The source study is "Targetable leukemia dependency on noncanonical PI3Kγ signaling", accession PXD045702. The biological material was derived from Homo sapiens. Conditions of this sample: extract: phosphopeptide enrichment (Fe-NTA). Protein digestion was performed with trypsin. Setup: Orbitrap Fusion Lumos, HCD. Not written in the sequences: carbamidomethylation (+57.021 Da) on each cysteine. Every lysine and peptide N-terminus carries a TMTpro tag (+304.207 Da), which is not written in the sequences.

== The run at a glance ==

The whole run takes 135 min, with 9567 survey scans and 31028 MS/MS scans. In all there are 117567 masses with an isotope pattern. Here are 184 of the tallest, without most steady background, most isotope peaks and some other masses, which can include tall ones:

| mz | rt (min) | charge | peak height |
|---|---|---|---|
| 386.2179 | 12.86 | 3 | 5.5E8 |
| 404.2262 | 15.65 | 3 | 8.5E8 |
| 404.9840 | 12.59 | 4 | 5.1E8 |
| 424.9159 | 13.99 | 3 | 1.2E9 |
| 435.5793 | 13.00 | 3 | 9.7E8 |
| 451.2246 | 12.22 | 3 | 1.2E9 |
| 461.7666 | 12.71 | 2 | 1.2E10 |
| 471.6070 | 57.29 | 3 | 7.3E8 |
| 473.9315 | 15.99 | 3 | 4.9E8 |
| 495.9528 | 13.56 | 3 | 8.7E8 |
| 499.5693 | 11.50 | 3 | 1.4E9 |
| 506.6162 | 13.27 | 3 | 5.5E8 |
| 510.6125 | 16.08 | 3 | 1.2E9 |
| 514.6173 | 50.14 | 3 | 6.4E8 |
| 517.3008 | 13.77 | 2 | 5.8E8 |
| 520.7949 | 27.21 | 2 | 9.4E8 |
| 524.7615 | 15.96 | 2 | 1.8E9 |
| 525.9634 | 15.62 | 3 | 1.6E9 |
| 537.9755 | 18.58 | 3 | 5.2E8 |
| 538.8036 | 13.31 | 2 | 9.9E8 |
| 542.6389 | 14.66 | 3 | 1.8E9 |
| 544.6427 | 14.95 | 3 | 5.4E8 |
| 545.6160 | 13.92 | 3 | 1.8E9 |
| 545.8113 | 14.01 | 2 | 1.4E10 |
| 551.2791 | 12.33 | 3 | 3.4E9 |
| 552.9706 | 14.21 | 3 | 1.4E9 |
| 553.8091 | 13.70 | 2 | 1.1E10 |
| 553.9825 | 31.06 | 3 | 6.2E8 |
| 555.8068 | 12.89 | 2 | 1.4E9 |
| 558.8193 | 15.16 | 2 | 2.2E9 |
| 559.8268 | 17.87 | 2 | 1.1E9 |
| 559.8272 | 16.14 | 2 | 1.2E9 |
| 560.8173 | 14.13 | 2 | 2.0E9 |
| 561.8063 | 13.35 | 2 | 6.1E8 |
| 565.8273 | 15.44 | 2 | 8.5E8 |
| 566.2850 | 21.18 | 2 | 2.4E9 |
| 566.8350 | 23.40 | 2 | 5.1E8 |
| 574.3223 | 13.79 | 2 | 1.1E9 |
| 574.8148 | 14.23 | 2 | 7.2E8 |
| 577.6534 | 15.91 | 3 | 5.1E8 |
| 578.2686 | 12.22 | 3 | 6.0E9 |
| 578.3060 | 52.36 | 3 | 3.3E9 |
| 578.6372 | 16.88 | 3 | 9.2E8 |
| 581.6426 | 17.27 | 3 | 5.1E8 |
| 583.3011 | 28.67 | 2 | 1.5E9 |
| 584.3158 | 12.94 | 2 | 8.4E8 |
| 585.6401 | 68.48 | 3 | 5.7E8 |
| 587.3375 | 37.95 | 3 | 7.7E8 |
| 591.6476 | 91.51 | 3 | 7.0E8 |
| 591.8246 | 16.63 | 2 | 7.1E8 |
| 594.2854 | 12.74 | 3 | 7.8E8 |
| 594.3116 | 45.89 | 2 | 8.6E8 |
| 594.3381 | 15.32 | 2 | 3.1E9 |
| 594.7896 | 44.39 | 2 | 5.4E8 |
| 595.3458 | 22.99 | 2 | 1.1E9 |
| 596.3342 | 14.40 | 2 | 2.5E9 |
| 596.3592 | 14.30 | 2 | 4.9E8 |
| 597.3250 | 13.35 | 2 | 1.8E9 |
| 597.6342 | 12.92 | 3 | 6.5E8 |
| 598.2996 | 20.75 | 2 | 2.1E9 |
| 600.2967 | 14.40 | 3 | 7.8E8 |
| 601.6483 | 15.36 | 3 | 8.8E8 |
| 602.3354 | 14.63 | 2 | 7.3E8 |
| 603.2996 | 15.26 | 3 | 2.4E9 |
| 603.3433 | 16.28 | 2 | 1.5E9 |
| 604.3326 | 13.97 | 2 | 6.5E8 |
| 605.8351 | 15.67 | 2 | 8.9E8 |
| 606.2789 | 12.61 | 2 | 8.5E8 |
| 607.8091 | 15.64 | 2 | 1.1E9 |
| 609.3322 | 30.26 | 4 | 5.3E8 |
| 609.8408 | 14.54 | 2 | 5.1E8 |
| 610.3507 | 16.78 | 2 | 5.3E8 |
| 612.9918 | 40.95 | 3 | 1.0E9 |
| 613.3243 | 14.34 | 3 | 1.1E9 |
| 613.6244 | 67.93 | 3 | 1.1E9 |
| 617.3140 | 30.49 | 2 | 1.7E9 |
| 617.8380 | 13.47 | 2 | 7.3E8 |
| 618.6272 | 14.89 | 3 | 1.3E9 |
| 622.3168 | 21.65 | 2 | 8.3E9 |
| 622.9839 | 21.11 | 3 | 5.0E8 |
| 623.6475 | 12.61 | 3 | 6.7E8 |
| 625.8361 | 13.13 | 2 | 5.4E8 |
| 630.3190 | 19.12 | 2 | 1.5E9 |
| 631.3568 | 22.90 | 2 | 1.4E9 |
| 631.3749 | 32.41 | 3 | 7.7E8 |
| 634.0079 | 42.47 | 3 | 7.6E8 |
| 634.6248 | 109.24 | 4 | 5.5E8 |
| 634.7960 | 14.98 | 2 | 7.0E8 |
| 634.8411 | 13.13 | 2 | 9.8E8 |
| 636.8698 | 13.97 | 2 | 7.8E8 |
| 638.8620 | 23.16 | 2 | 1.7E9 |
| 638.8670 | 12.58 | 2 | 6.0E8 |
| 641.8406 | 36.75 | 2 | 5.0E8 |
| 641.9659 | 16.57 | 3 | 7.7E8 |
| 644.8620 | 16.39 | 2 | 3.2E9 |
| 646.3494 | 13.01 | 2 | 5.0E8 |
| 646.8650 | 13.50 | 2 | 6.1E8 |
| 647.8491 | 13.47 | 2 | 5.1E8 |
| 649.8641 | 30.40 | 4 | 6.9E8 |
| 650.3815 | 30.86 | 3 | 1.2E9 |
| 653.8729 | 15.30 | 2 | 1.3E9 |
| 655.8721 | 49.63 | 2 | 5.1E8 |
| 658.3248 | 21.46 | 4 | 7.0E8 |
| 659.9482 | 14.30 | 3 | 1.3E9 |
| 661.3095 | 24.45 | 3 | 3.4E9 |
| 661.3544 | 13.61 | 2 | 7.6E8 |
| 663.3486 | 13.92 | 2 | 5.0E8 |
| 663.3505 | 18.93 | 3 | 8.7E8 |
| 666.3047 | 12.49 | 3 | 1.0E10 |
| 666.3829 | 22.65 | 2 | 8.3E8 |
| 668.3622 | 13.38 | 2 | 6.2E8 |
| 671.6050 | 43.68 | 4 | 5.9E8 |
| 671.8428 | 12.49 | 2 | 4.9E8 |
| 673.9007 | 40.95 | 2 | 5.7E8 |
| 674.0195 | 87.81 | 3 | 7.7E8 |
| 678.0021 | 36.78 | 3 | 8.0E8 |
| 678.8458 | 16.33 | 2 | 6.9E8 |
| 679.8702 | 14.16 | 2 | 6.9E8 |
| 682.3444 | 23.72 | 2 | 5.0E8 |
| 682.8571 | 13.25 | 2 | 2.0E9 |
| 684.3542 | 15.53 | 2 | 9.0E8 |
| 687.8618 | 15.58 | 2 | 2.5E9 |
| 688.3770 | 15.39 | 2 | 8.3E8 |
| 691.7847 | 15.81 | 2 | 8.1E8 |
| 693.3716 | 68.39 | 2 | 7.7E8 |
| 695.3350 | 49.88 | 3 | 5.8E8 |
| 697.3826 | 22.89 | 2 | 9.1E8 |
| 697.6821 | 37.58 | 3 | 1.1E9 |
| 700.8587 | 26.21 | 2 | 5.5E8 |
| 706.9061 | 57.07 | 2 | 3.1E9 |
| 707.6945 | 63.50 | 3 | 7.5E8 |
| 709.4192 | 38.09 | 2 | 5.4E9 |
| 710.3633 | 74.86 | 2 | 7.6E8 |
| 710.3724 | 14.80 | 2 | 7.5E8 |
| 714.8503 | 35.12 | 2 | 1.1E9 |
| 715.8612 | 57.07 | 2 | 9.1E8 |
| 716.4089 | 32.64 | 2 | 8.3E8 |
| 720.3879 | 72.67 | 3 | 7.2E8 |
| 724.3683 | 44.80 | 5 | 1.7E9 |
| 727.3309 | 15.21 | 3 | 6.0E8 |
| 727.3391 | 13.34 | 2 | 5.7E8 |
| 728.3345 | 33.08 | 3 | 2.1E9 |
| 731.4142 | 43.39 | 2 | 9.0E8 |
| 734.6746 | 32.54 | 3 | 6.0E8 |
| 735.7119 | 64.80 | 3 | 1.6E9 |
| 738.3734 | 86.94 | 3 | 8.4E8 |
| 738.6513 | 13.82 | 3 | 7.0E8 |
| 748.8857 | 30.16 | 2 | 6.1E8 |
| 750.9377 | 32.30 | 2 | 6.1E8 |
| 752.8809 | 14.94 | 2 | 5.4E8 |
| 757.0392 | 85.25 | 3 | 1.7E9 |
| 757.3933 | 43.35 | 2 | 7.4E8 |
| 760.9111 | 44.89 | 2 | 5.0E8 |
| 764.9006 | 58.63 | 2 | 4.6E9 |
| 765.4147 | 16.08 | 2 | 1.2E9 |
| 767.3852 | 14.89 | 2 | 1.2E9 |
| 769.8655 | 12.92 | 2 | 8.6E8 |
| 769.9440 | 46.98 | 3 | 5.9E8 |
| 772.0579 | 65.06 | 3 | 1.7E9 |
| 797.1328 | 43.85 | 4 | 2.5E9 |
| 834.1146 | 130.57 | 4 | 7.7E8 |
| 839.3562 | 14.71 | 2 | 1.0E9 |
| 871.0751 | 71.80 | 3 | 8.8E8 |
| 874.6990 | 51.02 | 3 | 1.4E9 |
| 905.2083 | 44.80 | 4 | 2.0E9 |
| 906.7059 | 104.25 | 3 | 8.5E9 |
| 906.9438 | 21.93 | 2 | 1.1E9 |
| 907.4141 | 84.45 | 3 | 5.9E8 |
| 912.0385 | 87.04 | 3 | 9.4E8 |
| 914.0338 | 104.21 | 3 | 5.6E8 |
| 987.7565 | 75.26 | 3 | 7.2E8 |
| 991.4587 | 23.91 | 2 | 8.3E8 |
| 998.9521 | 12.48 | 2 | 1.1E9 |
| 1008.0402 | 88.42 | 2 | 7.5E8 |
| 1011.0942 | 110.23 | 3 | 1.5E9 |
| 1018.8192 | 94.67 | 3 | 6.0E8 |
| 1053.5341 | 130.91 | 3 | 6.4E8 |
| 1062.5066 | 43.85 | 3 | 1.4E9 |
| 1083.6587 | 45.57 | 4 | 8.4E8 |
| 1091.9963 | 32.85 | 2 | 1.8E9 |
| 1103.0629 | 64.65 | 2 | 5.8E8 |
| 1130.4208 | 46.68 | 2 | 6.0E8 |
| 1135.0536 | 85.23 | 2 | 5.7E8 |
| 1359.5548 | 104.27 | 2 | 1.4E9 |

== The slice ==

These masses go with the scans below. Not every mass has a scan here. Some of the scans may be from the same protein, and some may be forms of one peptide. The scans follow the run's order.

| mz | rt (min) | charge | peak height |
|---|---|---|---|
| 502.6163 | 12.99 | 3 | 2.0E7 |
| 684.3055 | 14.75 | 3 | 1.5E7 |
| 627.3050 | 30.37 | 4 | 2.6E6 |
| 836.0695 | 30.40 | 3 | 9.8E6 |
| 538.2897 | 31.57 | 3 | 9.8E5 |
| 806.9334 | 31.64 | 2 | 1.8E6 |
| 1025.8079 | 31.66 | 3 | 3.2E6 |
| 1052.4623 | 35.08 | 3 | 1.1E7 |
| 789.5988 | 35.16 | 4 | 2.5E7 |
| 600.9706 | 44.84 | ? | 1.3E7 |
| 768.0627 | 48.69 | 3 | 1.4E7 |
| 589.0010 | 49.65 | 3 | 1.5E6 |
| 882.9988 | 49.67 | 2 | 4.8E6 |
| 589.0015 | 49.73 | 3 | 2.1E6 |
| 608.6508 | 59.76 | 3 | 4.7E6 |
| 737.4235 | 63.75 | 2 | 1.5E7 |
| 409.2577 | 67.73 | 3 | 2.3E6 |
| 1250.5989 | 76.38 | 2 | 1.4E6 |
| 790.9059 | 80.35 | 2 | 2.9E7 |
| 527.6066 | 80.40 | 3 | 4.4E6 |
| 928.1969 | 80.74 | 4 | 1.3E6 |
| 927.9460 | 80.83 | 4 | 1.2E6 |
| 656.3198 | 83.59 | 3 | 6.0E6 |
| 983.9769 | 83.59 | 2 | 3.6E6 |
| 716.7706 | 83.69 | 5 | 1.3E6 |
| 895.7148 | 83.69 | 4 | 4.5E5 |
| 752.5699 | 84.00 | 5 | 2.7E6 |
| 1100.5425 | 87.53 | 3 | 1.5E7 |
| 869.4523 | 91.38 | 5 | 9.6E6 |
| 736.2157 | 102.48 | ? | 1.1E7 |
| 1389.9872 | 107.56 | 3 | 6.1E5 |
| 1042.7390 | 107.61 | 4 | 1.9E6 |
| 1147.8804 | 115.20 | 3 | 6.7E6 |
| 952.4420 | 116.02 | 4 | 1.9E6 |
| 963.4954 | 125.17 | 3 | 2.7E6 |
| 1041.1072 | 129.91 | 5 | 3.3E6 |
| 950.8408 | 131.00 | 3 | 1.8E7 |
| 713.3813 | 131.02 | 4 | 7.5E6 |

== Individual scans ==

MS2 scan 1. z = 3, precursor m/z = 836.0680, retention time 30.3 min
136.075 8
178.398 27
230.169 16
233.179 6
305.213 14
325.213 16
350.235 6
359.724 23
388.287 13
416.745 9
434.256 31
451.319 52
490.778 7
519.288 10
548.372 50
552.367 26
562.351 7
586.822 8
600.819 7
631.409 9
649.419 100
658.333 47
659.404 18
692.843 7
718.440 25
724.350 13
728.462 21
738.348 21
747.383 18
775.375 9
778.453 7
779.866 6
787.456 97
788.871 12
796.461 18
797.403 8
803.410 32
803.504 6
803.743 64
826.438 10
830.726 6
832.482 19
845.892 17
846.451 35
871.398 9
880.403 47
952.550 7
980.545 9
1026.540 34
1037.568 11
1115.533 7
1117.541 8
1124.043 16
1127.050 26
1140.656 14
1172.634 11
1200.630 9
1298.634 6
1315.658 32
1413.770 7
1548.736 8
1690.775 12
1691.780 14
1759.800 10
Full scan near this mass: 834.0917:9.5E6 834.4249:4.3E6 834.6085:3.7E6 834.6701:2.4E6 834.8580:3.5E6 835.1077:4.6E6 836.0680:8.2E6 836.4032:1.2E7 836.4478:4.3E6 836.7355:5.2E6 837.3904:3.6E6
Explained peaks:
451.32: y1
552.37: y2
649.42: y3
325.21: y3 2+
980.55: b6
490.78: b6 2+
1037.57: b7
519.29: b7 2+
1200.63: b8
600.82: b8 2+
1315.66: b9
658.33: b9 2+
738.35: b10 2+
788.87: b11 2+
1690.78: b12
845.89: b12 2+
631.41: y3-H2O
718.44: y4-H3PO4
359.72: y4-H3PO4 2+
832.48: y5-H3PO4
416.75: y5-H3PO4 2+
1298.63: b9-NH3
779.87: b11-H2O 2+
1759.80: b13-H3PO4
880.40: b13-H3PO4 2+
952.55: a6
1172.63: a8
803.41: prec-H3PO4 3+
136.08: imm. Y
305.21: cleaved tag
803.74: prec-H3PO4 3+ M+1
1691.78: b12 M+1
Top candidate: RAETFAGYDCTNS[Phospho]PTK - almost certain, 99%

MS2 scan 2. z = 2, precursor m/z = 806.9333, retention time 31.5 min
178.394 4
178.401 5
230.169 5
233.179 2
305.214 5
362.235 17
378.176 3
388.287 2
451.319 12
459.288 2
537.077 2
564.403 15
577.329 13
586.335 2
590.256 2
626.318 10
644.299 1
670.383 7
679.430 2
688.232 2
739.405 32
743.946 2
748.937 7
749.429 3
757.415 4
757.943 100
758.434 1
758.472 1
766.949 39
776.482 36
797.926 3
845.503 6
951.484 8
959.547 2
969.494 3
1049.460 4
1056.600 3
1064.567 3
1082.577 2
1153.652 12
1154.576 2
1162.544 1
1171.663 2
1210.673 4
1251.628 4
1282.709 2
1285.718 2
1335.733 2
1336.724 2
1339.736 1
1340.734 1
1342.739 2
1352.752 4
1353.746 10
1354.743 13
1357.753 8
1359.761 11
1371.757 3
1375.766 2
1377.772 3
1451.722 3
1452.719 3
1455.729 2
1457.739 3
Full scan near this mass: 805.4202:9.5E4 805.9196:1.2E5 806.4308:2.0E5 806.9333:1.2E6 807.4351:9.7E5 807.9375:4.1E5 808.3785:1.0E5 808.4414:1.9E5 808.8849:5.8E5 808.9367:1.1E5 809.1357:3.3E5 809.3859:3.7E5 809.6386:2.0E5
Explained peaks:
451.32: y1
564.40: y2
679.43: y3
776.48: y4
1154.58: y7
1251.63: y8
626.32: y8 2+
362.24: b1
459.29: b2
670.38: b4
1049.46: b7
1162.54: b8
758.47: y4-H2O
845.50: y5-H3PO4
959.55: y6-H3PO4
1056.60: y7-H3PO4
1153.65: y8-H3PO4
577.33: y8-H3PO4 2+
739.41: b5-H3PO4
951.48: b7-H3PO4
1064.57: b8-H3PO4
757.94: prec-H3PO4 2+
797.93: prec-H2O 2+
688.23: internal-PPNS[Phospho]PD
305.21: cleaved tag
Top candidate: GPPNS[Phospho]PDLK - almost certain, 99%

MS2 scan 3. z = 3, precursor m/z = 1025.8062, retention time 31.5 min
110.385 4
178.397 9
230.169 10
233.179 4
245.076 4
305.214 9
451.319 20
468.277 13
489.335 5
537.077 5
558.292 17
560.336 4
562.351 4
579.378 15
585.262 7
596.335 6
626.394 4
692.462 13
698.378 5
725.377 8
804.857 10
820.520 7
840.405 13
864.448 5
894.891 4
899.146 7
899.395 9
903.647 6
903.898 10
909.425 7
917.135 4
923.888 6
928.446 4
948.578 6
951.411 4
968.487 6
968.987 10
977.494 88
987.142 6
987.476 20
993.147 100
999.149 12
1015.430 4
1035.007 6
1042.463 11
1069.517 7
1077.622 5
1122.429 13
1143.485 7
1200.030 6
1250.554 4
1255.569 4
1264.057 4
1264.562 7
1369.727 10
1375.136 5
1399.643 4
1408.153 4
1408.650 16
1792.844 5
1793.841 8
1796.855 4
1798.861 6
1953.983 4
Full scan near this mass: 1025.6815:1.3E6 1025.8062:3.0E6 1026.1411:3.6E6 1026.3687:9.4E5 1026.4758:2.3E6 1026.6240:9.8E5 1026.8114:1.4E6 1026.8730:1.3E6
Explained peaks:
451.32: y1
579.38: y2
692.46: y3
820.52: y4
948.58: y5
1077.62: y6
1369.73: y8
864.45: y11 2+
1953.98: y13
977.49: y13 2+
1035.01: y14 2+
468.28: b1
596.34: b2
725.38: b3
840.41: b4
1122.43: b6
562.35: y2-NH3
968.49: y13-H2O 2+
968.99: y13-NH3 2+
1069.52: y15-H3PO4 2+
909.43: b5-H3PO4
1250.55: b8-H3PO4
804.86: b11-H3PO4 2+
1015.43: b14-H3PO4 2+
1143.49: b16-H3PO4 2+
1200.03: b17-H3PO4 2+
1264.06: b18-H3PO4 2+
993.15: prec-H3PO4 3+
245.08: internal-ED
585.26: internal-PERSD
305.21: cleaved tag
1264.56: b18-H3PO4 2+ M+1
Top candidate: YQEDS[Phospho]DPERSDYEEQQLQK - almost certain, 99%

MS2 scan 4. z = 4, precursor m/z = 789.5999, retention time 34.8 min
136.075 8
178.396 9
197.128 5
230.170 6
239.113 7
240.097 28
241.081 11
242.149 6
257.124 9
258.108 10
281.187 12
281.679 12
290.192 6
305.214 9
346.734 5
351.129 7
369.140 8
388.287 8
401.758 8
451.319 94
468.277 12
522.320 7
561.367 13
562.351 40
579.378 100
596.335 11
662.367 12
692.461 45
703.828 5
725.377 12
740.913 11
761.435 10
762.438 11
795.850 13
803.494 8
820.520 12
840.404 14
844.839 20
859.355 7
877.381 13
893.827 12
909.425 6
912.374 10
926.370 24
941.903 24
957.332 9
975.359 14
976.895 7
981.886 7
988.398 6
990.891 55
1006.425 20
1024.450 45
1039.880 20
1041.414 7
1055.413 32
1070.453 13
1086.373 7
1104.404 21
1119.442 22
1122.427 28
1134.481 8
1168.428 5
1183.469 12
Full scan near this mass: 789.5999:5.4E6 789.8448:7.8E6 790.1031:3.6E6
Relative to scan 3, the neutral mass is about 79.97 Da heavier. Recurring here: scan 3's b2, b3, b4, b6, y1, y2, y3 and y4.
Explained peaks:
451.32: y1
579.38: y2
290.19: y2 2+
692.46: y3
346.73: y3 2+
820.52: y4
468.28: b1
596.34: b2
725.38: b3
840.40: b4
1122.43: b6
893.83: b11 2+
975.36: b12 2+
1039.88: b13 2+
1104.40: b14 2+
1168.43: b15 2+
561.37: y2-H2O
562.35: y2-NH3
281.68: y2-NH3 2+
803.49: y4-NH3
909.43: b5-H3PO4
1024.45: b6-H3PO4
703.83: b9-H3PO4 2+
844.84: b11-H3PO4 2+
926.37: b12-H3PO4 2+
990.89: b13-H3PO4 2+
1055.41: b14-H3PO4 2+
1119.44: b15-H3PO4 2+
1183.47: b16-H3PO4 2+
240.10: internal-QE-H2O
242.15: internal-QL
257.12: internal-QQ
258.11: internal-QE
136.08: imm. Y
305.21: cleaved tag
Top candidate: YQEDS[Phospho]DPERS[Phospho]DYEEQQLQK - almost certain, 99%

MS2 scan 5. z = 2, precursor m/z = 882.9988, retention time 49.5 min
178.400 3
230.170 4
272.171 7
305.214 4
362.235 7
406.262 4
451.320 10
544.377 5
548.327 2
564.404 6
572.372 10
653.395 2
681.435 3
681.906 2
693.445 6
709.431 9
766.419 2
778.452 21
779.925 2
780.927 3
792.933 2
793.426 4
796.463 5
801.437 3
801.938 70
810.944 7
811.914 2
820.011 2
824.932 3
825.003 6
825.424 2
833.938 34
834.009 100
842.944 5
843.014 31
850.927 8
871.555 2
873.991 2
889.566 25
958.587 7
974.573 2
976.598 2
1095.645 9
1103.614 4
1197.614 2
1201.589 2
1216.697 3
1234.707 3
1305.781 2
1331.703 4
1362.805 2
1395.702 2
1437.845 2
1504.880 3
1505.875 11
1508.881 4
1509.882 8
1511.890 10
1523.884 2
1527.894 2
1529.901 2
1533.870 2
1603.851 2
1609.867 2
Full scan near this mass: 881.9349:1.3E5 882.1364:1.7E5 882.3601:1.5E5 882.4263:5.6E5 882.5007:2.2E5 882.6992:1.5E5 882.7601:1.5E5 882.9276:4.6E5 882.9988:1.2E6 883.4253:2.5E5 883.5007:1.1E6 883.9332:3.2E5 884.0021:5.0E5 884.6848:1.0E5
Explained peaks:
451.32: y1
564.40: y2
693.45: y3
889.57: y5
362.24: b1
572.37: b3
709.43: b4
1201.59: b8
871.56: y5-H2O
958.59: y6-H3PO4
1095.65: y7-H3PO4
548.33: y7-H3PO4 2+
1305.78: y9-H3PO4
653.40: y9-H3PO4 2+
778.45: b5-H3PO4
974.57: b7-H3PO4
1103.61: b8-H3PO4
1216.70: b9-H3PO4
544.38: a3
681.44: a4
834.01: prec-H3PO4 2+
873.99: prec-H2O 2+
305.21: cleaved tag
Top candidate: GPIHS[Phospho]PVELK - almost certain, 99%

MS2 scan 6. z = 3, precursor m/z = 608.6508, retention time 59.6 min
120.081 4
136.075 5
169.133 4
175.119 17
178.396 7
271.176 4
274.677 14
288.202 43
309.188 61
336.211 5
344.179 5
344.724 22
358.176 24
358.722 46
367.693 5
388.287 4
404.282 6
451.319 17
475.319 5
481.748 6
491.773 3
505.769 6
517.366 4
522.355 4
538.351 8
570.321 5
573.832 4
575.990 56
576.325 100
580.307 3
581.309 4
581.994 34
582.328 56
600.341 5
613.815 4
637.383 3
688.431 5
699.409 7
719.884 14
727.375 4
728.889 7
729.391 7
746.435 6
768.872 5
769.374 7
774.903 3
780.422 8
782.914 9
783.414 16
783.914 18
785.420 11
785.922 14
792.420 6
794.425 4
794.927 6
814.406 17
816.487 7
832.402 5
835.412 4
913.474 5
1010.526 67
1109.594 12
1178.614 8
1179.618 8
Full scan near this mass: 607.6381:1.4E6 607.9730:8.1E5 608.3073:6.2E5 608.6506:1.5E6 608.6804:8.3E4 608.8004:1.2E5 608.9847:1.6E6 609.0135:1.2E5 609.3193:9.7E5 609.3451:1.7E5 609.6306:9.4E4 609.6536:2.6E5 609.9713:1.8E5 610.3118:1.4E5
Explained peaks:
175.12: y1
288.20: y2
580.31: y4
727.38: y5
913.47: y7
1109.59: y9
274.68: b2 2+
358.18: b3 2+
814.41: b4
1010.53: b6
505.77: b6 2+
768.87: b10 2+
271.18: y2-NH3
1178.61: y10-H3PO4
309.19: b3-H3PO4 2+
358.72: b4-H3PO4 2+
573.83: b8-H3PO4 2+
613.82: b8-H2O 2+
719.88: b10-H3PO4 2+
575.99: prec-H3PO4 3+
120.08: imm. F
136.08: imm. Y
576.33: prec-H3PO4 3+ M+1
769.37: b10 2+ M+1
1179.62: y10-H3PO4 M+1
Top candidate: SRS[Phospho]VPVSFYEIR - almost certain, 98%

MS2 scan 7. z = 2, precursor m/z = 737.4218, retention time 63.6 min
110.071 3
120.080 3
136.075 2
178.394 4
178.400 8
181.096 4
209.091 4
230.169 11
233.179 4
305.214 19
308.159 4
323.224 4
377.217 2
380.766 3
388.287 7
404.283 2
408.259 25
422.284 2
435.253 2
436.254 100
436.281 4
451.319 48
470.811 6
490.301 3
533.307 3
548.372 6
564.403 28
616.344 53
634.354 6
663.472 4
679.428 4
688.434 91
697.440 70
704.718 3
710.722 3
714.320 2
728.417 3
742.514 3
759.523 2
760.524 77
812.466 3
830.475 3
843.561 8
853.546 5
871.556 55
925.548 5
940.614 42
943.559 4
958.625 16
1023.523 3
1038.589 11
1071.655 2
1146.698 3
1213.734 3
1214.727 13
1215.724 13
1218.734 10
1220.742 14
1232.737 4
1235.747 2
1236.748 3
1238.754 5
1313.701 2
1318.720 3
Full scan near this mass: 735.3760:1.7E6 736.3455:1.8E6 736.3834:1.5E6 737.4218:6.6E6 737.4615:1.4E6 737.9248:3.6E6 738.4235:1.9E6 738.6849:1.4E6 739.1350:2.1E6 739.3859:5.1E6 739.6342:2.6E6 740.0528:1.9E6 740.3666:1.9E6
Explained peaks:
451.32: y1
564.40: y2
663.47: y3
760.52: y4
380.77: y4 2+
1038.59: y6
436.25: b1
533.31: b2
714.32: b3
1023.52: b6
742.51: y4-H2O
843.56: y5-H3PO4
422.28: y5-H3PO4 2+
940.61: y6-H3PO4
470.81: y6-H3PO4 2+
616.34: b3-H3PO4
812.47: b5-H3PO4
925.55: b6-H3PO4
408.26: a1
688.43: prec-H3PO4 2+
728.42: prec-H2O 2+
305.21: cleaved tag
Top candidate: MPT[Phospho]PVIK - almost certain, 99%

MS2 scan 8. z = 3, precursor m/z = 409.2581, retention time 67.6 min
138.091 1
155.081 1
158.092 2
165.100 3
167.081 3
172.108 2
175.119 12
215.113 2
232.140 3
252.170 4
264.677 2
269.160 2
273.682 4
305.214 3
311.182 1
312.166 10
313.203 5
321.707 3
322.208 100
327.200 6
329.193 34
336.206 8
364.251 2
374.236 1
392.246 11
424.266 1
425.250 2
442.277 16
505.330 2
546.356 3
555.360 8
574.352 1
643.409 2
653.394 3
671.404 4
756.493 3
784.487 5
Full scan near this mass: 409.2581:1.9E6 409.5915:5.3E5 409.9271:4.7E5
Explained peaks:
175.12: y1
232.14: y2
329.19: y3
165.10: y3 2+
442.28: y4
555.36: y5
392.25: b1
505.33: b2
574.35: b3
671.40: b4
784.49: b5
158.09: y1-NH3
215.11: y2-NH3
311.18: y3-H2O
312.17: y3-NH3
424.27: y4-H2O
425.25: y4-NH3
653.39: b4-H2O
364.25: a1
546.36: a3
643.41: a4
756.49: a5
155.08: internal-PG
167.08: internal-S[Dehydrated]P
305.21: cleaved tag
Top candidate: SLS[Dehydrated]PILPGR - highly likely, 90%

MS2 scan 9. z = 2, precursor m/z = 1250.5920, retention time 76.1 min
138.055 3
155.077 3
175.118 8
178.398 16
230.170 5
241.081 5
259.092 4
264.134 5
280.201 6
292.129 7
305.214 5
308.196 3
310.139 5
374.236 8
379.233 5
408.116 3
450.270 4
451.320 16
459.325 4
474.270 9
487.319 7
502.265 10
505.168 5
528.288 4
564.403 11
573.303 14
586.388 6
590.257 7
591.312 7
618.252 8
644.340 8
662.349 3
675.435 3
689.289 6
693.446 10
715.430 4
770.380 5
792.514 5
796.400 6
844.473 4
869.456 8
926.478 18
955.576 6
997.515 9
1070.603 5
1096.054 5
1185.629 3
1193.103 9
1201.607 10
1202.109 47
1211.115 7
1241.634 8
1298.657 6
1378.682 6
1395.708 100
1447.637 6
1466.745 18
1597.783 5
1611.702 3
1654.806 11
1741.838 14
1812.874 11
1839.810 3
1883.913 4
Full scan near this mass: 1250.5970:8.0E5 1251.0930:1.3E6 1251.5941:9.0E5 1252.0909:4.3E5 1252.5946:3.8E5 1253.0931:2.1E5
Explained peaks:
451.32: y1
564.40: y2
693.45: y3
792.51: y4
955.58: y5
1070.60: y6
1185.63: y7
675.44: y3-H2O
487.32: b2-H3PO4
586.39: b3-H3PO4
715.43: b4-H3PO4
844.47: b5-H3PO4
1447.64: b10-H3PO4
1201.61: prec-H3PO4 2+
305.21: cleaved tag
Top candidate: S[Phospho]IVEEEEDDDYVELK - almost certain, 99%

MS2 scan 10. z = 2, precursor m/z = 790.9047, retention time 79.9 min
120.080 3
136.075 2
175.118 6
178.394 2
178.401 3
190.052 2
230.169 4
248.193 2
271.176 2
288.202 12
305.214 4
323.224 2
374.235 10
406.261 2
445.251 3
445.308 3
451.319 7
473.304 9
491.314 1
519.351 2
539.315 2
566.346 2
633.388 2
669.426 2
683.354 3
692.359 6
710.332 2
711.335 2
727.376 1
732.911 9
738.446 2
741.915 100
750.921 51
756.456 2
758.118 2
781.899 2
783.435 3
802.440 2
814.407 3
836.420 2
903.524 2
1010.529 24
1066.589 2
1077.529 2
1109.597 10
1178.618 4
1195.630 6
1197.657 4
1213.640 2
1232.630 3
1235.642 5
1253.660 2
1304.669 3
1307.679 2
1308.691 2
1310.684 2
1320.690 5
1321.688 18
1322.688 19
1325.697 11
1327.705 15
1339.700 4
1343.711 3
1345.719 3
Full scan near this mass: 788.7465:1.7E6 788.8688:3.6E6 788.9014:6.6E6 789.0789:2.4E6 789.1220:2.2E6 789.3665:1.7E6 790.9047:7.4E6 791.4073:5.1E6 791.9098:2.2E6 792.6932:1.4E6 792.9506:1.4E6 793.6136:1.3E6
Against scan 6, this peptide measures about 243.14 Da lighter. The peaks in common include scan 6's y1, y2, y5 and y9.
Explained peaks:
175.12: y1
288.20: y2
727.38: y5
814.41: y6
1010.53: y8
1109.60: y9
271.18: y2-NH3
473.30: b2-H3PO4
669.43: b4-H3PO4
756.46: b5-H3PO4
836.42: b5-H2O
903.52: b6-H3PO4
1066.59: b7-H3PO4
1195.63: b8-H3PO4
741.92: prec-H3PO4 2+
781.90: prec-H2O 2+
120.08: imm. F
136.08: imm. Y
305.21: cleaved tag
Top candidate: S[Phospho]VPVSFYEIR - almost certain, 99%

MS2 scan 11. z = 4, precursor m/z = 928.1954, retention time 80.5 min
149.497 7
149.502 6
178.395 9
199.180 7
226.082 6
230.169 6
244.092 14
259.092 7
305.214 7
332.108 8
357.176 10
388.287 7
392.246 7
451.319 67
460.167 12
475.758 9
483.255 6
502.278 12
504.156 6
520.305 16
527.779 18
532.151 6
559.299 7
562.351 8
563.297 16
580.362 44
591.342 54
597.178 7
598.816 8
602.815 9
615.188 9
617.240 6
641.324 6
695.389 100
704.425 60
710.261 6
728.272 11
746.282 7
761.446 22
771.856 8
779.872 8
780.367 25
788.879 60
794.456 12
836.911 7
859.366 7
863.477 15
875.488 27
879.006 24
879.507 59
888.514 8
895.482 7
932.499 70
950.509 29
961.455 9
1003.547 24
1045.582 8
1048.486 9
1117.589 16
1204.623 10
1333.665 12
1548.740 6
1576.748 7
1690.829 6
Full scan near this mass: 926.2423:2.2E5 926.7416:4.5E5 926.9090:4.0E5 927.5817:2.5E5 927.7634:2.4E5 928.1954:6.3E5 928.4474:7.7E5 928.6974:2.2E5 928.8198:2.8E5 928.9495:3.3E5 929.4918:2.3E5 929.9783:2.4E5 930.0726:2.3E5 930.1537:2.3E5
Explained peaks:
451.32: y1
580.36: y2
695.39: y3
794.46: y4
961.46: y5
1048.49: y6
392.25: b1
520.31: b2
591.34: b3
704.43: b4
761.45: b5
875.49: b6
1003.55: b7
1117.59: b8
1204.62: b9
1333.67: b10
1576.75: b12
562.35: y2-H2O
863.48: y5-H3PO4
950.51: y6-H3PO4
475.76: y6-H3PO4 2+
226.08: internal-EN-H2O
244.09: internal-EN
332.11: internal-DDT
357.18: internal-NEI
460.17: internal-SENE
305.21: cleaved tag
Top candidate: SQALGNQNSENEILLEGDDDTLSS[Phospho]VDEK at M+1 - almost certain, 98%

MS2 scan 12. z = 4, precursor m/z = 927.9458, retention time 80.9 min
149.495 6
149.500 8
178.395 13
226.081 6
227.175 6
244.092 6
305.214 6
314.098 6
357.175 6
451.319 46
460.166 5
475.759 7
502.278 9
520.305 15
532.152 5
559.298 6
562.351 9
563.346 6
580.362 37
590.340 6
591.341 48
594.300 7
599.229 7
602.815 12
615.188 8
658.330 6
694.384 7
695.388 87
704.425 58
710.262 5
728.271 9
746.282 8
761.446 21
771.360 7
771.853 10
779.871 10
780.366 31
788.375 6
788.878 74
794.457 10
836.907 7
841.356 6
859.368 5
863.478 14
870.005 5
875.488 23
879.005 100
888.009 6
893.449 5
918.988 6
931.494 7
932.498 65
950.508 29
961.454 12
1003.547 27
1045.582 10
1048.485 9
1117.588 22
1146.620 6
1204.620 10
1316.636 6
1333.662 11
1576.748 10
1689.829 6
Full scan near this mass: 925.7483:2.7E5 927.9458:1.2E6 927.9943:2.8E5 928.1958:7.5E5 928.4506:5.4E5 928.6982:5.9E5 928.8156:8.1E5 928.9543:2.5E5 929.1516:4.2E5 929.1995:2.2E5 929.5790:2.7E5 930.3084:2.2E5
Explained peaks:
451.32: y1
580.36: y2
695.39: y3
794.46: y4
961.45: y5
1048.49: y6
780.37: y25 4+
520.31: b2
591.34: b3
704.43: b4
761.45: b5
875.49: b6
1003.55: b7
1117.59: b8
1204.62: b9
1333.66: b10
1576.75: b12
1689.83: b13
562.35: y2-H2O
863.48: y5-H3PO4
950.51: y6-H3PO4
475.76: y6-H3PO4 2+
1316.64: b10-NH3
563.35: a3
226.08: internal-EN-H2O
227.18: internal-IL
244.09: internal-EN
357.18: internal-NEI
460.17: internal-SENE
305.21: cleaved tag
Top candidate: SQALGNQNSENEILLEGDDDTLSS[Phospho]VDEK - almost certain, 98%

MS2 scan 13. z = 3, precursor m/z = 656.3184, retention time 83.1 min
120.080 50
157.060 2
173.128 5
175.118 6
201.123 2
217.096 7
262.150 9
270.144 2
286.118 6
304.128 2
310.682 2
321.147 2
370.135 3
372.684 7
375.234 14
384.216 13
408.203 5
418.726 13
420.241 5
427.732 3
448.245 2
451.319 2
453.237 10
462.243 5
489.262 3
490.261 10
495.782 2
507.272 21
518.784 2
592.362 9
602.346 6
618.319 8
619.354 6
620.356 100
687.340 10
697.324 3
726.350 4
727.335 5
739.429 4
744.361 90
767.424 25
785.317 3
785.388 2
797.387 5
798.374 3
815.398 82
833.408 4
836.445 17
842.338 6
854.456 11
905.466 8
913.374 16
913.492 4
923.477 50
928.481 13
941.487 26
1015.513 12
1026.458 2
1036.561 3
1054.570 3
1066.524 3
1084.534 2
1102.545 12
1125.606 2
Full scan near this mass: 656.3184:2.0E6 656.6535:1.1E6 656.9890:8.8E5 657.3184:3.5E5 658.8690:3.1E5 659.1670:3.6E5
Explained peaks:
175.12: y1
262.15: y2
375.23: y3
490.26: y4
618.32: y5
785.32: y6
842.34: y7
913.37: y8
1026.46: y9
420.24: b1
507.27: b2
620.36: b3
767.42: b4
854.46: b5
941.49: b6
1054.57: b7
1125.61: b8
687.34: y6-H3PO4
744.36: y7-H3PO4
372.68: y7-H3PO4 2+
815.40: y8-H3PO4
408.20: y8-H3PO4 2+
928.48: y9-H3PO4
1015.51: y10-H3PO4
1102.55: y11-H3PO4
489.26: b2-H2O
602.35: b3-H2O
836.45: b5-H2O
923.48: b6-H2O
1036.56: b7-H2O
592.36: a3
739.43: a4
913.49: a6
173.13: internal-SL-CO
201.12: internal-SL
120.08: imm. F
Top candidate: DSLFSSLAGS[Phospho]QDLSR - almost certain, 99%

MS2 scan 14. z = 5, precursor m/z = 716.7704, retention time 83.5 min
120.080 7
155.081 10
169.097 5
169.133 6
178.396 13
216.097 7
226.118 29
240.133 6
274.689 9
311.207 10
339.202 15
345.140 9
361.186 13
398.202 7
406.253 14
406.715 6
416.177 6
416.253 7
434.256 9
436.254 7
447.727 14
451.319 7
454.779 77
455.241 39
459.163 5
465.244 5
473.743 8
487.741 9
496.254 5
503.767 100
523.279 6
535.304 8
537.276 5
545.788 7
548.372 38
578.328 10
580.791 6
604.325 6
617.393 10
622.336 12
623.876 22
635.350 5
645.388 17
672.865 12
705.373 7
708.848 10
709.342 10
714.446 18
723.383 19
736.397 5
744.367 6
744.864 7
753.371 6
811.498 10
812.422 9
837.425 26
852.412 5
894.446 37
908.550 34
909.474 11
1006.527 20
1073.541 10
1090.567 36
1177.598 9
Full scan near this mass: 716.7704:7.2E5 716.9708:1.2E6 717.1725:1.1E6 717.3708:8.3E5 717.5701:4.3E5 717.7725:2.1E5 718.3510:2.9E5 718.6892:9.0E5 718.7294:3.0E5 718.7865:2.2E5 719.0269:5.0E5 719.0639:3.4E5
Explained peaks:
451.32: y1
548.37: y2
274.69: y2 2+
812.42: y4
406.72: y4 2+
909.47: y5
455.24: y5 2+
1006.53: y6
503.77: y6 2+
672.87: y10 2+
434.26: b1
535.30: b2
622.34: b3
723.38: b4
837.43: b5
894.45: b6
1090.57: b8
1177.60: b9
617.39: y3-H3PO4
714.45: y4-H3PO4
398.20: y4-NH3 2+
811.50: y5-H3PO4
406.25: y5-H3PO4 2+
908.55: y6-H3PO4
454.78: y6-H3PO4 2+
623.88: y10-H3PO4 2+
604.33: b3-H2O
705.37: b4-H2O
1073.54: b8-NH3
155.08: internal-GP
169.10: internal-PA
216.10: internal-TN
226.12: internal-GPA
240.13: internal-PAA
339.20: internal-PGAL
345.14: internal-SQE
416.18: internal-SQEA
436.25: internal-PGALP
459.16: internal-PPPS[Phospho]
465.24: internal-PAAPGA
120.08: imm. F
Top candidate: ETSTNGPVSQEAFSVTGPAAPGALPPPS[Phospho]PK - almost certain, 99%

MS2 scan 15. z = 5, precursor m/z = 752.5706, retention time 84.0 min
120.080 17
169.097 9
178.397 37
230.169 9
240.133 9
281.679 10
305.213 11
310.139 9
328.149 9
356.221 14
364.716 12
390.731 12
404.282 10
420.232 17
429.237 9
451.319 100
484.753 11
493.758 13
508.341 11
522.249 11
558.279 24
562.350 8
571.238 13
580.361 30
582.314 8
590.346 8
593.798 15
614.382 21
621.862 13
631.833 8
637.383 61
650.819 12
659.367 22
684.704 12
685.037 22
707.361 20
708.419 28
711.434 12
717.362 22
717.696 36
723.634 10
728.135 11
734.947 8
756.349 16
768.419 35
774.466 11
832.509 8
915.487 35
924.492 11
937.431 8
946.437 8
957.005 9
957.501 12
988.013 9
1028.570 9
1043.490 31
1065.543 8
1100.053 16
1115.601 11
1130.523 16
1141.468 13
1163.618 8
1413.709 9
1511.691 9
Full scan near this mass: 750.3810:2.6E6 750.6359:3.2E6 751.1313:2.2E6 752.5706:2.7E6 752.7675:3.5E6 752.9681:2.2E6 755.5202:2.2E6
Explained peaks:
451.32: y1
580.36: y2
637.38: y3
708.42: y4
924.49: y6
1163.62: y9
582.31: y9 2+
404.28: b1
590.35: b3
1511.69: b11
281.68: y2-H2O 2+
659.37: b4-H3PO4
937.43: b6-H2O
1413.71: b11-H3PO4
562.35: a3
240.13: internal-PAA
310.14: internal-PTE-H2O
328.15: internal-PTE
305.21: cleaved tag
Top candidate: VEGS[Phospho]PTEEANLPTELQDNSLSPAASEAGEK - highly likely, 90%

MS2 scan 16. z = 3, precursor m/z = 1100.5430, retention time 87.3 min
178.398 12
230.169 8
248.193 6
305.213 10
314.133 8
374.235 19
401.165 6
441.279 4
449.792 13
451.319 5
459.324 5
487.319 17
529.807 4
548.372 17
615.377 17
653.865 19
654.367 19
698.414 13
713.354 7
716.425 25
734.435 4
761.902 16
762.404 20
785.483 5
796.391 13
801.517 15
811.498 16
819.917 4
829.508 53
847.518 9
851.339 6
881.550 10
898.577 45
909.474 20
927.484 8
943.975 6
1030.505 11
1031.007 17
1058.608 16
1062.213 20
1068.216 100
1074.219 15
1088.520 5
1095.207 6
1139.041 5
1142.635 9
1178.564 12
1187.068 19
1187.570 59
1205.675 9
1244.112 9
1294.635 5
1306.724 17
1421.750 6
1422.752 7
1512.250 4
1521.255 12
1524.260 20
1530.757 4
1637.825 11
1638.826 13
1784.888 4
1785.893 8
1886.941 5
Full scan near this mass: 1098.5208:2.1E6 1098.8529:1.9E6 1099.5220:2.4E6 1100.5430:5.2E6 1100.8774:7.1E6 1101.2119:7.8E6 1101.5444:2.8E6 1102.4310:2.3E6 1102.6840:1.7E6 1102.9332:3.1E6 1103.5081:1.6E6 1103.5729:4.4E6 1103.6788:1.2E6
Explained peaks:
451.32: y1
548.37: y2
801.52: y4
898.58: y5
449.79: y5 2+
1058.61: y6
529.81: y6 2+
1205.68: y7
1306.72: y8
653.87: y8 2+
1421.75: y9
761.90: y10 2+
1637.83: y11
1784.89: y12
1030.51: y15 2+
1187.07: y18 2+
713.35: b3
927.48: b5
881.55: y5-NH3
441.28: y5-NH3 2+
1178.56: y18-NH3 2+
487.32: b2-H3PO4
615.38: b3-H3PO4
716.43: b4-H3PO4
796.39: b4-H2O
829.51: b5-H3PO4
909.47: b5-H2O
1142.64: b8-H3PO4
314.13: internal-PTD
401.17: internal-PTDS
305.21: cleaved tag
654.37: y8 2+ M+1
762.40: y10 2+ M+1
1031.01: y15 2+ M+1
1422.75: y9 M+1
1638.83: y11 M+1
1785.89: y12 M+1
Top candidate: S[Phospho]LQTLPTDSSTFDTDTFCPPRPK - almost certain, 99%

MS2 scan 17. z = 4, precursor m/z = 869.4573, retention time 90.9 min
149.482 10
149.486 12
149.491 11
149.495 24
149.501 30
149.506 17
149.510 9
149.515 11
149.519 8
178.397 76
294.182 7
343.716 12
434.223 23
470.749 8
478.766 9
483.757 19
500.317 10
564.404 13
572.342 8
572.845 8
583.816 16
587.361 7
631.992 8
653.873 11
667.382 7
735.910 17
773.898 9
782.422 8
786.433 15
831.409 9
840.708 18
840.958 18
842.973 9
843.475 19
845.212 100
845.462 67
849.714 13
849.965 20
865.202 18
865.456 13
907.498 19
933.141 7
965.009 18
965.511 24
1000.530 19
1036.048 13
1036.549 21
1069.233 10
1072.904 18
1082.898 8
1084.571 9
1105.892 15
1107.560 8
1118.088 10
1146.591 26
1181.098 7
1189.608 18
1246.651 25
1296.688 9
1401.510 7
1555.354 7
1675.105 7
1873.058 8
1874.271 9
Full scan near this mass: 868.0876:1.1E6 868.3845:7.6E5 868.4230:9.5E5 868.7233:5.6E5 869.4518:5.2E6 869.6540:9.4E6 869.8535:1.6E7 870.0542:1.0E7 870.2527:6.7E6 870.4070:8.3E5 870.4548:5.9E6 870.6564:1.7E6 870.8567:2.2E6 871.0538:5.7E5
Explained peaks:
564.40: y2
587.36: y7 2+
667.38: y8 2+
735.91: y9 2+
786.43: y10 2+
842.97: y11 2+
907.50: y12 2+
965.01: y13 2+
1000.53: y14 2+
1036.05: y15 2+
1189.61: y18 2+
773.90: b12 2+
831.41: b13 2+
1181.10: y18-NH3 2+
500.32: b2-H2O
294.18: b3-H3PO4 2+
343.72: b4-H3PO4 2+
434.22: b5-H2O 2+
483.76: b6-H2O 2+
583.82: b8-H2O 2+
572.34: b9-H3PO4 2+
653.87: b10-H3PO4 2+
782.42: b13-H3PO4 2+
865.20: prec-NH3 4+
572.85: b9-H3PO4 2+ M+1
865.46: prec-NH3 4+ M+1
965.51: y13 2+ M+1
1036.55: y15 2+ M+1
Top candidate: RGS[Phospho]VTVLSGYAADEITHCIRPQDIK - almost certain, 98%

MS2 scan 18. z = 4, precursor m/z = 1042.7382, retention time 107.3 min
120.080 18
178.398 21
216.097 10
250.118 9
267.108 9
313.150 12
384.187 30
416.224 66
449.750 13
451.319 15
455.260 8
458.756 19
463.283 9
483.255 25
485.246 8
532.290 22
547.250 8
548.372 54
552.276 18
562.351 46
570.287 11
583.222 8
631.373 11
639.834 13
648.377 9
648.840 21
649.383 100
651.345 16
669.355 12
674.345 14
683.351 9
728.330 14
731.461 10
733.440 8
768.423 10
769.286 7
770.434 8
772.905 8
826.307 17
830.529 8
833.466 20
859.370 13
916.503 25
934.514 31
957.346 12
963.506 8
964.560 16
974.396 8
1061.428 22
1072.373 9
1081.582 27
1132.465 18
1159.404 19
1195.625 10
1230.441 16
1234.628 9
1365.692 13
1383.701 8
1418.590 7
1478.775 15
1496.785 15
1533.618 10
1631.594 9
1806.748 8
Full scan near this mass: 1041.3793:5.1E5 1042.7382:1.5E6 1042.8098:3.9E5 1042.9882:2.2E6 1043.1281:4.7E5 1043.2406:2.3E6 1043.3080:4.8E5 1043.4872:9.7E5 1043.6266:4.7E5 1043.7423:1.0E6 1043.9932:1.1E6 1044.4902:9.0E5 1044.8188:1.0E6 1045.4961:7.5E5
Explained peaks:
416.22: y4
583.22: y5
769.29: y7
826.31: y8
957.35: y9
1072.37: y10
1159.40: y11
1230.44: y12
1631.59: y16
463.28: b2
562.35: b3
649.38: b4
833.47: b6
934.51: b7
1081.58: b8
1195.63: b9
1383.70: b11
1496.79: b12
485.25: y5-H3PO4
728.33: y8-H3PO4
859.37: y9-H3PO4
974.40: y10-H3PO4
1061.43: y11-H3PO4
1132.47: y12-H3PO4
1418.59: y15-H3PO4
1533.62: y16-H3PO4
1806.75: y19-H3PO4
631.37: b4-H2O
916.50: b7-H2O
1365.69: b11-H2O
1478.78: b12-H2O
216.10: internal-NT
313.15: internal-PTN
384.19: internal-PTNA
483.26: internal-PTNAV
547.25: internal-PSTFN
570.29: internal-PTNAVS
120.08: imm. F
Top candidate: SAVSPSTFNTSIPTNAVSVVSSVDSAQASDMGGES[Phospho]PGSR - almost certain, 99%

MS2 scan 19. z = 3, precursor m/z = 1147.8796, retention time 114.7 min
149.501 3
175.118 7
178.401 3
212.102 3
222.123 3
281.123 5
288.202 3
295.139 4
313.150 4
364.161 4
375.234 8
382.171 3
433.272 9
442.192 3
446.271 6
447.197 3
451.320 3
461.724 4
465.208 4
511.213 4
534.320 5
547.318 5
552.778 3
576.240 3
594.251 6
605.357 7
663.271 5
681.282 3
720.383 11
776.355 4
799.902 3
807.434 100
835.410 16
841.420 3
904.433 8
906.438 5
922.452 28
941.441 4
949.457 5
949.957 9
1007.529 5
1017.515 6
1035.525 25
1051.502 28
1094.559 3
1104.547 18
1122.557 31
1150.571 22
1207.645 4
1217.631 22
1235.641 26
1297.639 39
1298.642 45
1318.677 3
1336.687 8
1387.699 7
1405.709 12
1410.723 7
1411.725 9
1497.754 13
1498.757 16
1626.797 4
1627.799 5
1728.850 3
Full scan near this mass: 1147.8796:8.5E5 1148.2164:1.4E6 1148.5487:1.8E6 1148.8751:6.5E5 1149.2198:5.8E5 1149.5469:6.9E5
Explained peaks:
175.12: y1
288.20: y2
375.23: y3
446.27: y4
547.32: y5
807.43: y7
1051.50: y9
1150.57: y10
1297.64: y11
1410.72: y12
1497.75: y13
1626.80: y14
433.27: b1
534.32: b2
605.36: b3
720.38: b4
835.41: b5
1035.53: b7
1122.56: b8
1235.64: b9
1336.69: b10
904.43: b6-H2O
1017.52: b7-H2O
1104.55: b8-H2O
1217.63: b9-H2O
1318.68: b10-H2O
1405.71: b11-H3PO4
1007.53: a7
1094.56: a8
1207.65: a9
212.10: internal-PN
295.14: internal-PNT-H2O
313.15: internal-PNT
442.19: internal-PNTE
1298.64: y11 M+1
1411.73: y12 M+1
1498.76: y13 M+1
1627.80: y14 M+1
Top candidate: QTADDSLSLTS[Phospho]PNTESIFVEDPYTASLR - highly likely, 95%

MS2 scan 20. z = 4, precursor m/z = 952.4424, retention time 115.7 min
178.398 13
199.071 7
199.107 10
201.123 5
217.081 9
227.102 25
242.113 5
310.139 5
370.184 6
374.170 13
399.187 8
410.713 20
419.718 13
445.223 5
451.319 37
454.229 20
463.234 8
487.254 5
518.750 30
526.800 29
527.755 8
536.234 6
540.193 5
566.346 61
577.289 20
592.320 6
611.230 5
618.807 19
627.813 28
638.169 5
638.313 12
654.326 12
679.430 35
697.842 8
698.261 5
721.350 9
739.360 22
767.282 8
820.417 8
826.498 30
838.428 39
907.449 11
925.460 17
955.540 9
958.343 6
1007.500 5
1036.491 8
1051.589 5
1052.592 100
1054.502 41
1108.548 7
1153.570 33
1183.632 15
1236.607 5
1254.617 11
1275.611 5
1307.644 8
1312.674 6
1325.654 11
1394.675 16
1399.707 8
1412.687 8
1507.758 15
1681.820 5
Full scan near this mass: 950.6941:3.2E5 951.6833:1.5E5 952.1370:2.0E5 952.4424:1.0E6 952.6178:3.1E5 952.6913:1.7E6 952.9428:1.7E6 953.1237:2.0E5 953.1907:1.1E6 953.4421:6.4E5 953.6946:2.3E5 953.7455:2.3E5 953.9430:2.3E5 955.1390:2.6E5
Explained peaks:
451.32: y1
566.35: y2
679.43: y3
826.50: y4
955.54: y5
1052.59: y6
526.80: y6 2+
1183.63: y7
592.32: y7 2+
1312.67: y8
1399.71: y9
638.31: b3
739.36: b4
838.43: b5
925.46: b6
1054.50: b7
1153.57: b8
1254.62: b9
1325.65: b10
1412.69: b11
721.35: b4-H2O
820.42: b5-H2O
907.45: b6-H2O
1036.49: b7-H2O
1236.61: b9-H2O
1307.64: b10-H2O
1394.68: b11-H2O
1507.76: b12-H2O
1681.82: b14-H3PO4
199.07: internal-SE-H2O
199.11: internal-PE-CO
201.12: internal-TV
217.08: internal-SE
227.10: internal-PE
374.17: internal-PEF
487.25: internal-PEFL
Top candidate: DSMTVSEVTASISS[Phospho]PSEEDASEMPEFLDK - about even, 55%; DSMTVSEVTAS[Phospho]ISSPSEEDASEMPEFLDK - less likely, 20%; DSMTVSEVTASIS[Phospho]SPSEEDASEMPEFLDK - less likely, 15%; DSMTVSEVTASISSPS[Phospho]EEDASEMPEFLDK - less likely, 10%
The doubt is over which residue is modified.

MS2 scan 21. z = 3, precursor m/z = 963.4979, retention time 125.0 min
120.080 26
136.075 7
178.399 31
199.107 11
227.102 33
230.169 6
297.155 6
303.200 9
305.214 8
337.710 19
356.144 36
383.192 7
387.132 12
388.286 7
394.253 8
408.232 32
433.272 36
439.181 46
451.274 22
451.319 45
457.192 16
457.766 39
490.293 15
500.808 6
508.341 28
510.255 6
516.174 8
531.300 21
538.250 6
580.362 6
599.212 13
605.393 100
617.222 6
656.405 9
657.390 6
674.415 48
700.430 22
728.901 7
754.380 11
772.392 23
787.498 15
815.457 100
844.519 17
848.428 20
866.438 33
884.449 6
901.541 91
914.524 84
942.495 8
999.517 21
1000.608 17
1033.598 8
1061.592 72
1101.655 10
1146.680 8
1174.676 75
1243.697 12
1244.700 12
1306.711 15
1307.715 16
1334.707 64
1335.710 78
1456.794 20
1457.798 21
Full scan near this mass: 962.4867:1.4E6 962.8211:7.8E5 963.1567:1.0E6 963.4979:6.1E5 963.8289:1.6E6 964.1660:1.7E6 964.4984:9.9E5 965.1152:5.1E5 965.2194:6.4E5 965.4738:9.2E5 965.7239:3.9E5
Explained peaks:
451.32: y1
508.34: y2
605.39: y3
303.20: y3 2+
772.39: y4
942.50: y6
999.52: y7
433.27: b1
490.29: b2
700.43: b4
815.46: b5
914.52: b6
1061.59: b7
1174.68: b8
1334.71: b9
674.42: y4-H3PO4
754.38: y4-H2O
337.71: y4-H3PO4 2+
787.50: y5-H3PO4
394.25: y5-H3PO4 2+
844.52: y6-H3PO4
901.54: y7-H3PO4
451.27: y7-H3PO4 2+
1000.61: y8-H3PO4
500.81: y8-H3PO4 2+
1101.66: y9-H3PO4
1456.79: y12-H3PO4
728.90: y12-H3PO4 2+
1033.60: a7
1146.68: a8
1306.71: a9
199.11: internal-PE-CO
227.10: internal-PE
356.14: internal-PEE
383.19: internal-GPID
387.13: internal-CPE
457.19: internal-PEET
516.17: internal-CPEE
120.08: imm. F
305.21: cleaved tag
1307.72: a9 M+1
1335.71: b9 M+1
1457.80: y12-H3PO4 M+1
Top candidate: QGPIDVFLCPEETVGGIS[Phospho]PGK - almost certain, 99%

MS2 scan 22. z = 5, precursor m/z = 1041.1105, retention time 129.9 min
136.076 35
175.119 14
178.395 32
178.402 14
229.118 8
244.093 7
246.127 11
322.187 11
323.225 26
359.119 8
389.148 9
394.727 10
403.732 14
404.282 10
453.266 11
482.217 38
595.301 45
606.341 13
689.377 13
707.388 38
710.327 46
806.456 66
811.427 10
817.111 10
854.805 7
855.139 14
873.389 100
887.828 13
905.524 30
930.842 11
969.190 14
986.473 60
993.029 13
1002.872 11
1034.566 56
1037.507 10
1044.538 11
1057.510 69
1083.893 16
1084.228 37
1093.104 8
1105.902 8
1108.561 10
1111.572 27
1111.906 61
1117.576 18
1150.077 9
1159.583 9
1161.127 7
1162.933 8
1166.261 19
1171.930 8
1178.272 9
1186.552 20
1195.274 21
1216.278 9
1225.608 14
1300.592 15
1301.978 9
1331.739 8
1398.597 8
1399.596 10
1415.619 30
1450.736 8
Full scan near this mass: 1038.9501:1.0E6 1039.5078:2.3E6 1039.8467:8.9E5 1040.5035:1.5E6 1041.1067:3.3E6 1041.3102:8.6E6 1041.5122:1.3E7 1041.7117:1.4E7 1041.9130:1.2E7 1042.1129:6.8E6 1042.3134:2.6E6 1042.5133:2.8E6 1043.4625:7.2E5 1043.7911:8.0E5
Explained peaks: none
Top candidate: no confident match

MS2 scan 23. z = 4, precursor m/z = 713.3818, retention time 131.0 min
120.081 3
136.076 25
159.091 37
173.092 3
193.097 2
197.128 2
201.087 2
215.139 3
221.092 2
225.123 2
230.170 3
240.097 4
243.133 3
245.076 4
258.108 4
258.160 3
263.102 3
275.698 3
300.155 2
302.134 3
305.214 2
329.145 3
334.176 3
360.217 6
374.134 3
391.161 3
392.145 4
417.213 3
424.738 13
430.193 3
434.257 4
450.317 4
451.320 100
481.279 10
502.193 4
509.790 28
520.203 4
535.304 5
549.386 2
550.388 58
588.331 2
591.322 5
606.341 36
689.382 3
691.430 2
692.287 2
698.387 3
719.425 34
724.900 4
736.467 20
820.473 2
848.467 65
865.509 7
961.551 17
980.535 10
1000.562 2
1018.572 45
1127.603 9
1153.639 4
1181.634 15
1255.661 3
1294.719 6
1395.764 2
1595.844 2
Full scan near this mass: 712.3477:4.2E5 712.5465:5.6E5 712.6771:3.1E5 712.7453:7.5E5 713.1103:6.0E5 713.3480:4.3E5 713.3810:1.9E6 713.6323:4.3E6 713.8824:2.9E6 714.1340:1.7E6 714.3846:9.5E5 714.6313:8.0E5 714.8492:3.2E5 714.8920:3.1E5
Explained peaks:
451.32: y1
550.39: y2
275.70: y2 2+
736.47: y3
865.51: y4
980.54: y5
1127.60: y6
1255.66: y7
434.26: b1
535.30: b2
606.34: b3
719.43: b4
848.47: b5
961.55: b6
1018.57: b7
1181.63: b8
1294.72: b9
1395.76: b10
1595.84: b12
588.33: b3-H2O
1000.56: b7-H2O
691.43: a4
820.47: a5
1153.64: a8
173.09: internal-TA
193.10: internal-GY-CO
197.13: internal-LT-H2O
201.09: internal-AE
215.14: internal-LT
221.09: internal-GY
225.12: internal-IE-H2O
240.10: internal-EQ-H2O
243.13: internal-IE
245.08: internal-DE
258.11: internal-EQ
263.10: internal-FD
300.16: internal-ELG
302.13: internal-TAE
329.15: internal-AEQ
334.18: internal-LGY
374.13: internal-FDE-H2O
391.16: internal-QFD
392.15: internal-FDE
430.19: internal-TAEQ
520.20: internal-EQFD
120.08: imm. F
136.08: imm. Y
159.09: imm. W
305.21: cleaved tag
Top candidate: ETAIELGYLTAEQFDEWVK - almost certain, 99%

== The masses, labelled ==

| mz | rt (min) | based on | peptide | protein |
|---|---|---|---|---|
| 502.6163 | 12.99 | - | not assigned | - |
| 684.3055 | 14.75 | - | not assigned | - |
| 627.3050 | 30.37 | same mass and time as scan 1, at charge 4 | RAETFAGYDCTNS[Phospho]PTK | ARHGEF18 |
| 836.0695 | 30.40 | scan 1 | RAETFAGYDCTNS[Phospho]PTK | ARHGEF18 |
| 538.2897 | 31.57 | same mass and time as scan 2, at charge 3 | GPPNS[Phospho]PDLK | ARHGEF18 |
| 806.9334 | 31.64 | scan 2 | GPPNS[Phospho]PDLK | ARHGEF18 |
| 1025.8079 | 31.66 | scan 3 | YQEDS[Phospho]DPERSDYEEQQLQK | ALKBH5 |
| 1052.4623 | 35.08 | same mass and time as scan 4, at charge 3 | YQEDS[Phospho]DPERS[Phospho]DYEEQQLQK | ALKBH5 |
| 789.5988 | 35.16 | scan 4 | YQEDS[Phospho]DPERS[Phospho]DYEEQQLQK | ALKBH5 |
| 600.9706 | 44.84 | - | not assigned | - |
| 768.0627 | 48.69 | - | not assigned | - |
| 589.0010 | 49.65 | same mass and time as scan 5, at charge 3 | GPIHS[Phospho]PVELK | NFIL3 |
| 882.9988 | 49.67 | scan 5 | GPIHS[Phospho]PVELK | NFIL3 |
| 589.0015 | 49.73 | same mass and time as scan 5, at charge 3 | GPIHS[Phospho]PVELK | NFIL3 |
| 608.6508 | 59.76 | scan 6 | SRS[Phospho]VPVSFYEIR | ARHGEF18 |
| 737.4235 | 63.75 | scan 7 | MPT[Phospho]PVIK | FH |
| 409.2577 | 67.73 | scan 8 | SLS[Dehydrated]PILPGR | ARHGEF18 |
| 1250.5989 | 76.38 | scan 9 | S[Phospho]IVEEEEDDDYVELK | LRBA |
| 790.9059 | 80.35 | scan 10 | S[Phospho]VPVSFYEIR | ARHGEF18 |
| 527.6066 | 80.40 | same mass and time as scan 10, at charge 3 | S[Phospho]VPVSFYEIR | ARHGEF18 |
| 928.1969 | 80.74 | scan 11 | SQALGNQNSENEILLEGDDDTLSS[Phospho]VDEK at M+1 | LRBA |
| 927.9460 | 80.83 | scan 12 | SQALGNQNSENEILLEGDDDTLSS[Phospho]VDEK | LRBA |
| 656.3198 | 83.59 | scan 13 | DSLFSSLAGS[Phospho]QDLSR | ARHGEF18 |
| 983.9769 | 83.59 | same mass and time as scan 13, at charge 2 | DSLFSSLAGS[Phospho]QDLSR | ARHGEF18 |
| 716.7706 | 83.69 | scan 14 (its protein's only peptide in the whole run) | ETSTNGPVSQEAFSVTGPAAPGALPPPS[Phospho]PK | ZNF598 (rests on one peptide) |
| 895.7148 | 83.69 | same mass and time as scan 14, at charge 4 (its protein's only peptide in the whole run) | ETSTNGPVSQEAFSVTGPAAPGALPPPS[Phospho]PK | ZNF598 (rests on one peptide) |
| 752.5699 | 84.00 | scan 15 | VEGS[Phospho]PTEEANLPTELQDNSLSPAASEAGEK | LRBA |
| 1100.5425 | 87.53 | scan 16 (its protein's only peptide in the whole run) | S[Phospho]LQTLPTDSSTFDTDTFCPPRPK | MIEF1 (rests on one peptide) |
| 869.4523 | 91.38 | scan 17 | RGS[Phospho]VTVLSGYAADEITHCIRPQDIK | ALKBH5 |
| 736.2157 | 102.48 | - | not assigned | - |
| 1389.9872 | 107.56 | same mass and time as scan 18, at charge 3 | SAVSPSTFNTSIPTNAVSVVSSVDSAQASDMGGES[Phospho]PGSR | LRBA |
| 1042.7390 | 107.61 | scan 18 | SAVSPSTFNTSIPTNAVSVVSSVDSAQASDMGGES[Phospho]PGSR | LRBA |
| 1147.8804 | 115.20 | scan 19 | QTADDSLSLTS[Phospho]PNTESIFVEDPYTASLR | ARHGEF18 |
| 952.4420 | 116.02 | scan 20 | DSMTVSEVTASISS[Phospho]PSEEDASEMPEFLDK (site uncertain) | LRBA |
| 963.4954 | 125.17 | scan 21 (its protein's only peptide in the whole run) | QGPIDVFLCPEETVGGIS[Phospho]PGK | E2F1 (rests on one peptide) |
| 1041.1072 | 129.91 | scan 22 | not assigned | - |
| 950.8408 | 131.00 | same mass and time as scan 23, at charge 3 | ETAIELGYLTAEQFDEWVK | FH |
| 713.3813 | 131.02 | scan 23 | ETAIELGYLTAEQFDEWVK | FH |

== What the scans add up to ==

- Scans 1, 2, 6, 8, 10, 13 and 19: 7 peptides of Rho guanine nucleotide exchange factor 18 (ARHGEF18, Q6ZSZ5). These scans cover residues 62-76, 153-164, 387-414, 909-924, 944-952 and 1289-1297 of its 1361 residues.
- Scans 3, 4 and 17: 2 peptides of RNA demethylase ALKBH5 (ALKBH5, Q6P6C2). These scans cover residues 60-78 and 250-274 of its 394 residues.
- Scans 7 and 23: 2 peptides of Fumarate hydratase, mitochondrial (FH, P07954). These scans cover residues 88-94 and 484-502 of its 510 residues.
- Scans 9, 11, 12, 15, 18 and 20: 5 peptides of Lipopolysaccharide-responsive and beige-like anchor protein (LRBA, P50851). These scans cover residues 1071-1144, 1733-1771 and 2042-2069 of its 2863 residues.